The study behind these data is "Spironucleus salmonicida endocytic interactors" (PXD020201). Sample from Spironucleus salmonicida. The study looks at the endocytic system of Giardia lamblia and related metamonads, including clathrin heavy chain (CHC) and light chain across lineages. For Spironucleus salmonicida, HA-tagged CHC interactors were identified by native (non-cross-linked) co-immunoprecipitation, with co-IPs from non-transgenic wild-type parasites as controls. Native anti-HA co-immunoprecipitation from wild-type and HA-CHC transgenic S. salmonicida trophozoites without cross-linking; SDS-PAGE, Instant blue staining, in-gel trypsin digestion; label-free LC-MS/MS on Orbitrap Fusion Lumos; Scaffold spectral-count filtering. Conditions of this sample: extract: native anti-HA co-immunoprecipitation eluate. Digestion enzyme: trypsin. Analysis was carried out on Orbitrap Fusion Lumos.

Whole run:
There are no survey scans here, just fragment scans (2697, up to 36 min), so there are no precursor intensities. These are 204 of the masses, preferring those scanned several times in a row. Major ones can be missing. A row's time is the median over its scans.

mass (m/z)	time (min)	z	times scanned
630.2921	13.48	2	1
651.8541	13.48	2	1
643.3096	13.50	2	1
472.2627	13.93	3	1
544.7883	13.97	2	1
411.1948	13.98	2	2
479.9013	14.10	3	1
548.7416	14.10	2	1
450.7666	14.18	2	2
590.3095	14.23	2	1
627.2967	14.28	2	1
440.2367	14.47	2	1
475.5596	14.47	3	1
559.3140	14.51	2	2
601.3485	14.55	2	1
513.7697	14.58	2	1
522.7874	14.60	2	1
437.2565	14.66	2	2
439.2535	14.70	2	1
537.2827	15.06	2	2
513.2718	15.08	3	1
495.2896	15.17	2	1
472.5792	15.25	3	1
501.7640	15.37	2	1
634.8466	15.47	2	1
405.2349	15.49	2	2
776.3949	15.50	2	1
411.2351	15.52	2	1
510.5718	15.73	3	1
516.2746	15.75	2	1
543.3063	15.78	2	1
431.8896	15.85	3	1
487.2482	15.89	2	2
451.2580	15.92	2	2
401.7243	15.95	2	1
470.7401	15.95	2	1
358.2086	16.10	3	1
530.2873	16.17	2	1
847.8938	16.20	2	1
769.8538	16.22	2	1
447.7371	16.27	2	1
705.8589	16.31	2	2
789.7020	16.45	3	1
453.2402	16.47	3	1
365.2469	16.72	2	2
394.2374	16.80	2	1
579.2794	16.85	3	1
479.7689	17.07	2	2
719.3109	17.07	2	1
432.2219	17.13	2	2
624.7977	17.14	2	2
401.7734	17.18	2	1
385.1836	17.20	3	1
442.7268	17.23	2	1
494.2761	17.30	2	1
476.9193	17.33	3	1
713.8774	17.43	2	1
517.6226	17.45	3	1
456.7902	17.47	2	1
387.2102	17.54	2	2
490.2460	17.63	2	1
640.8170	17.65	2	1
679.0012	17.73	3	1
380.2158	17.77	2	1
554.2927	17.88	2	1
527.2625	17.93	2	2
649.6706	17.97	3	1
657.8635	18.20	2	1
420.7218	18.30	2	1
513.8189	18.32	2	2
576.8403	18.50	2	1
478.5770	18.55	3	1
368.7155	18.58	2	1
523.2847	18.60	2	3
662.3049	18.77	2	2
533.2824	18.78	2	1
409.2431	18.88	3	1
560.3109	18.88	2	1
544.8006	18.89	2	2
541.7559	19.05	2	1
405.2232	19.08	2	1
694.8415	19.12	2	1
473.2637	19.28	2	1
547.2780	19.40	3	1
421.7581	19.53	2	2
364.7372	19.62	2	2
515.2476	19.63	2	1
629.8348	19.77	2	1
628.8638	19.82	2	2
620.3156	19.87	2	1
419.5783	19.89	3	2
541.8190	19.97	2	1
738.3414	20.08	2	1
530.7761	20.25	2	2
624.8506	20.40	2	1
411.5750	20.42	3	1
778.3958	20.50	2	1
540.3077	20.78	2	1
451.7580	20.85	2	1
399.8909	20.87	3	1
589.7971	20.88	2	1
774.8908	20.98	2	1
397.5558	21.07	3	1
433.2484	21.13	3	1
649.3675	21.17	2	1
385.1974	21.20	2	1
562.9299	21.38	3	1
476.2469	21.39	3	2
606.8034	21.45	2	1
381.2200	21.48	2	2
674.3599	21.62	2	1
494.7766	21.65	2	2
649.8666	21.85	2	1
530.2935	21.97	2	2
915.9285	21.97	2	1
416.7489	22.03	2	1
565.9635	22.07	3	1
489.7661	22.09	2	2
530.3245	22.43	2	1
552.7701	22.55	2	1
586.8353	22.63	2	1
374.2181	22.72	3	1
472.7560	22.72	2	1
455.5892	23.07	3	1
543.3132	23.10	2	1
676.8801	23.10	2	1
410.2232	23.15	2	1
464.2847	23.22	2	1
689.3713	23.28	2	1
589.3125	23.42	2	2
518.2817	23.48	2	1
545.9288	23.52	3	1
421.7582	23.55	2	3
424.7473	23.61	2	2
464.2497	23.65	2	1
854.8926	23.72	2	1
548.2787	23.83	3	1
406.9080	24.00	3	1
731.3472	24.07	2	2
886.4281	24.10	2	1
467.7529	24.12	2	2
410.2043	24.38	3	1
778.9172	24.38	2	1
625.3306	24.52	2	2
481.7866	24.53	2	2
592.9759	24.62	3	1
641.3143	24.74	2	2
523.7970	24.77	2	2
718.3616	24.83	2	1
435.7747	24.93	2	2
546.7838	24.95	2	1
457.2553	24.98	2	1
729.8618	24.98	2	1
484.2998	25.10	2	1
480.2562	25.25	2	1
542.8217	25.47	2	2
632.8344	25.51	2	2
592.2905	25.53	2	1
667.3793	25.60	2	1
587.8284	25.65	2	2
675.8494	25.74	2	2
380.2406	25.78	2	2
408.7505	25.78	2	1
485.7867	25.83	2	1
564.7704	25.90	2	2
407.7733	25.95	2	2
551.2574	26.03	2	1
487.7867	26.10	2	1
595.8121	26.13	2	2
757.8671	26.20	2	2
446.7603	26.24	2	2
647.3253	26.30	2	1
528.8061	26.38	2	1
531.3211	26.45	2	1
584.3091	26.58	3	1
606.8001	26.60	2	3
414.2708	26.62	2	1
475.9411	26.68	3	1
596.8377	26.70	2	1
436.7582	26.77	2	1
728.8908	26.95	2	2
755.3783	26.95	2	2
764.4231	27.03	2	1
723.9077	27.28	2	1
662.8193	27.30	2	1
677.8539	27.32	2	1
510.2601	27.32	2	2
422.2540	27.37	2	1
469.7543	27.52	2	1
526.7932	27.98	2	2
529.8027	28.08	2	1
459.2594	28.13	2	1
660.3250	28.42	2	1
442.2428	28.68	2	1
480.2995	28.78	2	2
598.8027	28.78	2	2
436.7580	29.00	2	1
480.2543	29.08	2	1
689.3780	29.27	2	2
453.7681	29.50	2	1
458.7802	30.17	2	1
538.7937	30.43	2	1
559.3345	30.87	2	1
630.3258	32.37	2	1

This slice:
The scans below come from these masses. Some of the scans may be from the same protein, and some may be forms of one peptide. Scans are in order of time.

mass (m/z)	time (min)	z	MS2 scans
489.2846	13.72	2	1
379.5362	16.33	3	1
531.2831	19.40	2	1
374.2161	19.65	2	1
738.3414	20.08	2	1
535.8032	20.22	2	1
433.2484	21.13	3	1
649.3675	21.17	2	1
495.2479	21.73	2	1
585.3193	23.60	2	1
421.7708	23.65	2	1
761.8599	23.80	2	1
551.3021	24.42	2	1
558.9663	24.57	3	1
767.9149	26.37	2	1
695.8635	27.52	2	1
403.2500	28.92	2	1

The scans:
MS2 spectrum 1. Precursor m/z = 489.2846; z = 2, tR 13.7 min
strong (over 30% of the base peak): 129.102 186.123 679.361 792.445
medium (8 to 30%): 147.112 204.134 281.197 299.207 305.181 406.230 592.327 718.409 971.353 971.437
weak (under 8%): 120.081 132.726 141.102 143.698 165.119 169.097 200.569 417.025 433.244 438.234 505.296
Best hit: GKISSVTTGK
Est. probability: 0.99
Competing matches: n/a
Source protein: Protein kinase domain-containing protein (SS50377_18364, V6LC62)
Peak identities:
147.112: y1
204.134: y2
305.181: y3
406.230: y4
505.296: y5
592.327: y6
679.361: y7
792.445: y8
186.123: b2
299.207: b3
129.102: y1-H2O
169.097: b2-NH3
281.197: b3-H2O

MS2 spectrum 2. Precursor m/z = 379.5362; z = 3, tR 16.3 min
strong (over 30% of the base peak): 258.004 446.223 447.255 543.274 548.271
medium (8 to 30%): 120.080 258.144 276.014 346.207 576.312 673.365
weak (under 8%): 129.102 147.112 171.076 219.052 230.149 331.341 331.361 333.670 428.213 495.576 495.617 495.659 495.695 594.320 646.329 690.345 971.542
Best hit: TKTDPFTAQK
Est. probability: 0.99
Competing matches: n/a
Source protein: Protein kinase domain-containing protein (SS50377_18364, V6LC62)
Peak identities:
147.112: y1
346.207: y3
447.255: y4
594.320: y5
230.149: b2
446.223: b4
543.274: b5
690.345: b6
129.102: y1-H2O
258.144: y2-NH3
576.312: y5-H2O
673.365: y6-H2O
428.213: b4-H2O
120.080: F immonium

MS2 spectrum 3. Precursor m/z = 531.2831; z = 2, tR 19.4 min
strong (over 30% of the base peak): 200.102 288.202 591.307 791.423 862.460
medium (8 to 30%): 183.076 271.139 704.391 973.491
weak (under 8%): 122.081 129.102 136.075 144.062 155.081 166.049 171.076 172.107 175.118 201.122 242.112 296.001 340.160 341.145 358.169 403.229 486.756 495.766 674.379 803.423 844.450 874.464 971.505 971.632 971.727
Best hit: AQASISTDLR
Est. probability: 0.99
Competing matches: n/a
Source protein: Protein kinase domain-containing protein (SS50377_18364, V6LC62)
Peak identities:
175.118: y1
288.202: y2
403.229: y3
591.307: y5
704.391: y6
791.423: y7
862.460: y8
495.766: y9++
200.102: b2
271.139: b3
358.169: b4
844.450: y8-H2O
973.491: y9-NH3
486.756: y9-H2O++
183.076: b2-NH3
340.160: b4-H2O
341.145: b4-NH3
172.107: a2
201.122: internal-SI

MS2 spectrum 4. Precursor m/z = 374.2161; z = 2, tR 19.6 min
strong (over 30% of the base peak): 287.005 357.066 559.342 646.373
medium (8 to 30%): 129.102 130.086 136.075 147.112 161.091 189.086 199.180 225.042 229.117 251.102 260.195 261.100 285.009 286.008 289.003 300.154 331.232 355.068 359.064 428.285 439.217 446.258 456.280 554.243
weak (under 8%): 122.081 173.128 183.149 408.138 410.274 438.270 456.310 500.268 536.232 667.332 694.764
Best hit: TSLDALK
Est. probability: 0.99
Competing matches: n/a
Source protein: Protein kinase domain-containing protein (SS50377_18364, V6LC62)
Peak identities:
147.112: y1
260.195: y2
331.232: y3
446.258: y4
559.342: y5
646.373: y6
189.086: b2
129.102: y1-H2O
130.086: y1-NH3
161.091: a2
300.154: internal-LDA

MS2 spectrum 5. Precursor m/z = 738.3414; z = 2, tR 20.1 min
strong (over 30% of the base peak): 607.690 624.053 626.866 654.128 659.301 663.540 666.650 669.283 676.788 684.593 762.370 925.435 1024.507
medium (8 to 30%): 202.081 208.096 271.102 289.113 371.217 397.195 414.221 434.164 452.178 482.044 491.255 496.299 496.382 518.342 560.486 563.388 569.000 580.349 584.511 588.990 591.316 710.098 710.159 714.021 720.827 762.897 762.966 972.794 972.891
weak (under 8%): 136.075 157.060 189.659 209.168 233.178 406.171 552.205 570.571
Best hit: SNSYVYGVDTSQR
Est. probability: 0.99
Competing matches: n/a
Source protein: 5'-3' exoribonuclease 2 (SS50377_13527, V6LQB9)
Peak identities:
491.255: y4
762.370: y7
925.435: y8
1024.507: y9
202.081: b2
289.113: b3
452.178: b4
271.102: b3-H2O
434.164: b4-H2O
136.075: Y immonium

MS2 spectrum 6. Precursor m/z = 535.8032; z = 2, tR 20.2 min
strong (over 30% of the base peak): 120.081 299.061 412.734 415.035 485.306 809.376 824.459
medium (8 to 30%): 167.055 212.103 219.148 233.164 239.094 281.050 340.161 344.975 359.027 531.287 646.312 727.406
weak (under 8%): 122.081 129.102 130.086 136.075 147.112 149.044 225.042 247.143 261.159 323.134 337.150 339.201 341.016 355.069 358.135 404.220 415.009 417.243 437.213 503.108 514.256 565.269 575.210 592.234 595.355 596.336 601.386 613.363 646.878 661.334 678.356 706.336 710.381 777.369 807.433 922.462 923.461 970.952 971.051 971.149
Best hit: FVPNQPQLK
Est. probability: 0.99
Competing matches: n/a
Source protein: Protein kinase domain-containing protein (SS50377_18364, V6LC62)
Peak identities:
147.112: y1
485.306: y4
613.363: y5
727.406: y6
824.459: y7
412.734: y7++
247.143: b2
129.102: y1-H2O
130.086: y1-NH3
596.336: y5-NH3
710.381: y6-NH3
807.433: y7-NH3
404.220: y7-NH3++
219.148: a2
339.201: internal-PQL
340.161: internal-PNQ
437.213: internal-PNQP
565.269: internal-PNQPQ
678.356: internal-PNQPQL
120.081: F immonium
Probable second peptide in the scan: FLYDNQAAK/2 at m/z 535.27, with b2 261.159, y4 417.243, y5 531.287, y6 646.312, y7 809.376, y8 922.462

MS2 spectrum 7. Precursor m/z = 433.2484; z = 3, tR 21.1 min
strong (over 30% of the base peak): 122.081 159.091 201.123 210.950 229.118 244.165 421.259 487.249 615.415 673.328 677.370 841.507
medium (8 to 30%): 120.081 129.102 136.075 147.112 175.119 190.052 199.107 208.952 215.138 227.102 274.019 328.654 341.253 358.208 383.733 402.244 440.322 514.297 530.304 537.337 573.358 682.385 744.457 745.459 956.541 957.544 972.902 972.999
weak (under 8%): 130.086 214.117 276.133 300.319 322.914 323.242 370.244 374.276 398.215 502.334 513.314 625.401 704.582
Best hit: KVIVNAWENPK
Est. probability: 0.99
Competing matches: n/a
Source protein: Protein kinase domain-containing protein (SS50377_18364, V6LC62)
Peak identities:
147.112: y1
244.165: y2
358.208: y3
487.249: y4
673.328: y5
341.253: b3
440.322: b4
625.401: b6
129.102: y1-H2O
130.086: y1-NH3
328.654: y5-NH3++
323.242: b3-H2O
537.337: b5-NH3
159.091: W immonium

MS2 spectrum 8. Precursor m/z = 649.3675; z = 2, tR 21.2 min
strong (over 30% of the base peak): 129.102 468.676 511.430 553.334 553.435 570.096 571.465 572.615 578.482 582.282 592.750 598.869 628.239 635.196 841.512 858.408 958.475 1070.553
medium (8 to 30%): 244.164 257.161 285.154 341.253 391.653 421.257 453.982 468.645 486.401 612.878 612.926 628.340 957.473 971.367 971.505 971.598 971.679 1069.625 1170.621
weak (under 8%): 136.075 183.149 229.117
Best hit: KVIVNAWENPK
Est. probability: 0.90
Competing matches: n/a
Source protein: Protein kinase domain-containing protein (SS50377_18364, V6LC62)
Peak identities:
244.164: y2
858.408: y7
957.473: y8
1070.553: y9
341.253: b3
129.102: y1-H2O

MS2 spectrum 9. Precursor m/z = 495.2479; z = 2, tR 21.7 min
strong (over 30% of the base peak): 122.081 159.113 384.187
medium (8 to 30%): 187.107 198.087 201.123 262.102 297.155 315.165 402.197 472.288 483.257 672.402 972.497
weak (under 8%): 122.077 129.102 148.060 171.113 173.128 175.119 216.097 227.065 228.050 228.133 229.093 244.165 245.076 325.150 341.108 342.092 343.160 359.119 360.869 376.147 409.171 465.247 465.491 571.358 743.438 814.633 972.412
Best hit: SVQSVLNNE
Est. probability: 0.99
Competing matches: n/a
Source protein: 5'-3' exoribonuclease 2 (SS50377_13527, V6LQB9)
Peak identities:
148.060: y1
262.102: y2
376.147: y3
187.107: b2
315.165: b3
402.197: b4
245.076: y2-NH3
359.119: y3-NH3
297.155: b3-H2O
384.187: b4-H2O
483.257: b5-H2O
159.113: a2
198.087: internal-QS-H2O
216.097: internal-QS
228.133: internal-VQ
229.093: internal-NN

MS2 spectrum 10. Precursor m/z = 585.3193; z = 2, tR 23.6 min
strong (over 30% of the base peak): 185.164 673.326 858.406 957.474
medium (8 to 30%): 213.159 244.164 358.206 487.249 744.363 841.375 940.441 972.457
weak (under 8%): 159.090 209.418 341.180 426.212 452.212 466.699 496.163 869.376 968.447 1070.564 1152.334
Relative to scan 8, the neutral mass is about 128.10 Da lighter. Recurring here: that scan's y2, y7, y8 and y9. Moved by the same mass: that scan's b3 to 213.159 (b2 here).
Best hit: VIVNAWENPK
Est. probability: 0.99
Competing matches: n/a
Source protein: Protein kinase domain-containing protein (SS50377_18364, V6LC62)
Peak identities:
244.164: y2
358.206: y3
487.249: y4
673.326: y5
744.363: y6
858.406: y7
957.474: y8
1070.564: y9
213.159: b2
341.180: y3-NH3
841.375: y7-NH3
940.441: y8-NH3
185.164: a2
159.090: W immonium

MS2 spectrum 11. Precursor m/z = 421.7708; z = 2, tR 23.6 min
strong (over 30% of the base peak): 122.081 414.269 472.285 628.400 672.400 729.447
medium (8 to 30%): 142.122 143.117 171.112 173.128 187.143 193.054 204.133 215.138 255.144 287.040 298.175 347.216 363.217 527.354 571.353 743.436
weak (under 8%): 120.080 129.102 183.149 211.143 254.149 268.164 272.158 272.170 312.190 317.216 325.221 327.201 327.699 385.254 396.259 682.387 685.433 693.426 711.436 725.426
Best hit: ITTLPLGK
Est. probability: 0.99
Competing matches: n/a
Source protein: 5'-3' exoribonuclease 2 (SS50377_13527, V6LQB9)
Peak identities:
204.133: y2
317.216: y3
414.269: y4
527.354: y5
628.400: y6
729.447: y7
215.138: b2
129.102: y1-H2O
396.259: y4-H2O
711.436: y7-H2O
298.175: b3-H2O
187.143: a2
268.164: internal-PLG
312.190: internal-TLP

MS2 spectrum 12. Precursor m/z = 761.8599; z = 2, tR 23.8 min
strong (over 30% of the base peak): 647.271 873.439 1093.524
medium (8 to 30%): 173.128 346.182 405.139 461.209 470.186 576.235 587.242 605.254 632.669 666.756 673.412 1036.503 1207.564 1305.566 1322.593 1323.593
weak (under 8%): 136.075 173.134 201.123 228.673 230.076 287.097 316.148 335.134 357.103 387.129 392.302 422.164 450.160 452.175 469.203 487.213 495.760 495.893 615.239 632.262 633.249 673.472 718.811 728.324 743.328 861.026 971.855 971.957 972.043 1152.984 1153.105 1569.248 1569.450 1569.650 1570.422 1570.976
Best hit: SIDNGYLIADDNGR
Est. probability: 0.99
Competing matches: n/a
Source protein: Protein kinase domain-containing protein (SS50377_18364, V6LC62)
Peak identities:
346.182: y3
461.209: y4
576.235: y5
647.271: y6
873.439: y8
1036.503: y9
1093.524: y10
1207.564: y11
1322.593: y12
201.123: b2
316.148: b3
487.213: b5
743.328: y7-NH3
1305.566: y12-NH3
469.203: b5-H2O
470.186: b5-NH3
632.262: b6-H2O
633.249: b6-NH3
173.128: a2
230.076: internal-DN
287.097: internal-DNG
335.134: internal-NGY
450.160: internal-DNGY
136.075: Y immonium
1323.593: y12 isotope

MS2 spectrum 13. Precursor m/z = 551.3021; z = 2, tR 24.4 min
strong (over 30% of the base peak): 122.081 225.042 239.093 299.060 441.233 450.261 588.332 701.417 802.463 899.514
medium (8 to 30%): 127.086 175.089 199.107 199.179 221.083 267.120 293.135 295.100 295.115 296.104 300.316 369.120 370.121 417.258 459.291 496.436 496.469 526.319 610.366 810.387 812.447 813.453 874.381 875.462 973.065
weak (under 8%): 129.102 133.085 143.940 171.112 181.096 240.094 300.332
Best hit: AMPTIEIAQK
Est. probability: 0.99
Competing matches: n/a
Source protein: Protein kinase domain-containing protein (SS50377_18364, V6LC62)
Peak identities:
459.291: y4
588.332: y5
701.417: y6
802.463: y7
899.514: y8
450.261: y8++
129.102: y1-H2O
175.089: a2
171.112: internal-PT-CO
181.096: internal-PT-H2O
199.107: internal-PT
441.233: internal-PTIE

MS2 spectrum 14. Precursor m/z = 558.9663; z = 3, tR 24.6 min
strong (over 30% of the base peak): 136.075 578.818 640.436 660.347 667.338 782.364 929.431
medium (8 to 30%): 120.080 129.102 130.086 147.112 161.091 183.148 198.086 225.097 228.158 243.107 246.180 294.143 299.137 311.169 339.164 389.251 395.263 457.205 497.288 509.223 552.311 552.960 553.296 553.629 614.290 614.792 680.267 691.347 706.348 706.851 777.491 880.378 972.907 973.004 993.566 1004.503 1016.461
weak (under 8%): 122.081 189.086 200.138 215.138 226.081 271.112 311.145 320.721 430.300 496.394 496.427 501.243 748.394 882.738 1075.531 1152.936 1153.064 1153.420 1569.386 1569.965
Best hit: QNIYYSEHPIIAVK
Est. probability: 0.99
Competing matches: n/a
Source protein: Protein kinase domain-containing protein (SS50377_18364, V6LC62)
Peak identities:
147.112: y1
246.180: y2
430.300: y4
640.436: y6
320.721: y6++
777.491: y7
389.251: y7++
993.566: y9
497.288: y9++
578.818: y10++
660.347: y11++
243.107: b2
129.102: y1-H2O
130.086: y1-NH3
225.097: b2-H2O
226.081: b2-NH3
339.164: b3-NH3
501.243: b4-H2O
880.378: b7-H2O
509.223: b8-H2O++
614.290: b10-H2O++
706.348: b12-H2O++
552.960: parent-H2O+++
395.263: internal-PIIA
136.075: Y immonium
553.296: parent-H2O+++ isotope
553.629: parent-H2O+++ 2nd isotope
614.792: b10-H2O++ isotope
706.851: b12-H2O++ isotope
Probable second peptide in the scan: TSFDDYITR/2 at m/z 559.26, with b2 189.086, y4 552.311, y5 667.338, y6 782.364, y7 929.431, y8 1016.461

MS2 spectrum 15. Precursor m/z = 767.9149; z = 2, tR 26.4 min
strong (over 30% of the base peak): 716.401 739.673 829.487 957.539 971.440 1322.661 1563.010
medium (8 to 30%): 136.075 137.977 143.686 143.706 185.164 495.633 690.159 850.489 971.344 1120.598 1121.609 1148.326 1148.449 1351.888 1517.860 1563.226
Best hit: VLSDYQLSNQVLR
Est. probability: 0.90
Competing matches: n/a
Source protein: 5'-3' exoribonuclease 2 (SS50377_13527, V6LQB9)
Peak identities:
716.401: y6
829.487: y7
957.539: y8
1120.598: y9
1322.661: y11
185.164: a2
136.075: Y immonium
1121.609: y9 isotope

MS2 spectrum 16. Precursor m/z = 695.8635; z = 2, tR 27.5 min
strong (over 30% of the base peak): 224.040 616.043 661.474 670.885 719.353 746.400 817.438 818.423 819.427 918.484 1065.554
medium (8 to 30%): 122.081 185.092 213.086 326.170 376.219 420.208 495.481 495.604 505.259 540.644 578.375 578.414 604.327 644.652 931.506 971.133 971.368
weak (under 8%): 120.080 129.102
Best hit: DPIFTAIQETQK
Est. probability: 0.99
Competing matches: n/a
Source protein: Protein kinase domain-containing protein (SS50377_18364, V6LC62)
Peak identities:
376.219: y3
505.259: y4
746.400: y6
817.438: y7
918.484: y8
1065.554: y9
213.086: b2
326.170: b3
129.102: y1-H2O
185.092: a2
120.080: F immonium

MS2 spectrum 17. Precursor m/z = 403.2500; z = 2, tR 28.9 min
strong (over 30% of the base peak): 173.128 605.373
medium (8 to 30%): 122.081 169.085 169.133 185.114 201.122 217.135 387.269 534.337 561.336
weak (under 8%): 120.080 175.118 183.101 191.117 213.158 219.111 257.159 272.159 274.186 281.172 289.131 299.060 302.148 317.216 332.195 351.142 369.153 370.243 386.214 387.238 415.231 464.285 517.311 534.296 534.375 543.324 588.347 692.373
Best hit: SLAFLVR
Est. probability: 0.99
Competing matches: n/a
Source protein: Protein kinase domain-containing protein (SS50377_18364, V6LC62)
Peak identities:
175.118: y1
274.186: y2
387.269: y3
534.337: y4
605.373: y5
201.122: b2
272.159: b3
257.159: y2-NH3
370.243: y3-NH3
517.311: y4-NH3
588.347: y5-NH3
173.128: a2
191.117: internal-AF-CO
213.158: internal-LV
219.111: internal-AF
332.195: internal-LAF
120.080: F immonium
Probable second peptide in the scan: IMPFGLK/2 at m/z 403.24, with y3 317.216, y4 464.285, y5 561.336, y6 692.373

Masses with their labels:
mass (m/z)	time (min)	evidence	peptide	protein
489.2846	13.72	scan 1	GKISSVTTGK	Protein kinase domain-containing protein (V6LC62)
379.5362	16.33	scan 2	TKTDPFTAQK	Protein kinase domain-containing protein (V6LC62)
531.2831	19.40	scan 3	AQASISTDLR	Protein kinase domain-containing protein (V6LC62)
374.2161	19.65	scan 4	TSLDALK	Protein kinase domain-containing protein (V6LC62)
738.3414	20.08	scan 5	SNSYVYGVDTSQR	5'-3' exoribonuclease 2 (V6LQB9)
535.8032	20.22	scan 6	FVPNQPQLK	Protein kinase domain-containing protein (V6LC62)
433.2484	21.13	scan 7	KVIVNAWENPK	Protein kinase domain-containing protein (V6LC62)
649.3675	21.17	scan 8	KVIVNAWENPK	Protein kinase domain-containing protein (V6LC62)
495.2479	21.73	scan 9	SVQSVLNNE	5'-3' exoribonuclease 2 (V6LQB9)
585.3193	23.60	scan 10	VIVNAWENPK	Protein kinase domain-containing protein (V6LC62)
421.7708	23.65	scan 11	ITTLPLGK	5'-3' exoribonuclease 2 (V6LQB9)
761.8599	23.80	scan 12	SIDNGYLIADDNGR	Protein kinase domain-containing protein (V6LC62)
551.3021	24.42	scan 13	AMPTIEIAQK	Protein kinase domain-containing protein (V6LC62)
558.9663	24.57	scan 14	QNIYYSEHPIIAVK	Protein kinase domain-containing protein (V6LC62)
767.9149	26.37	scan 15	VLSDYQLSNQVLR	5'-3' exoribonuclease 2 (V6LQB9)
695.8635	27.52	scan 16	DPIFTAIQETQK	Protein kinase domain-containing protein (V6LC62)
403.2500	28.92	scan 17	SLAFLVR	Protein kinase domain-containing protein (V6LC62)

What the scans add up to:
- Scans 1, 2, 3, 4, 6, 7, 8, 10, 12, 13, 14, 16 and 17: 12 peptides of Protein kinase domain-containing protein (SS50377_18364, V6LC62). These scans cover residues 5-18, 131-140, 229-242, 444-450, 458-464, 948-966, 974-993, 1075-1086 and 1109-1119 of its 1392 residues.
- Scans 5, 9, 11 and 15: 4 peptides of 5'-3' exoribonuclease 2 (SS50377_13527, V6LQB9). These scans cover residues 166-178, 399-419 and 1301-1309 of its 1309 residues.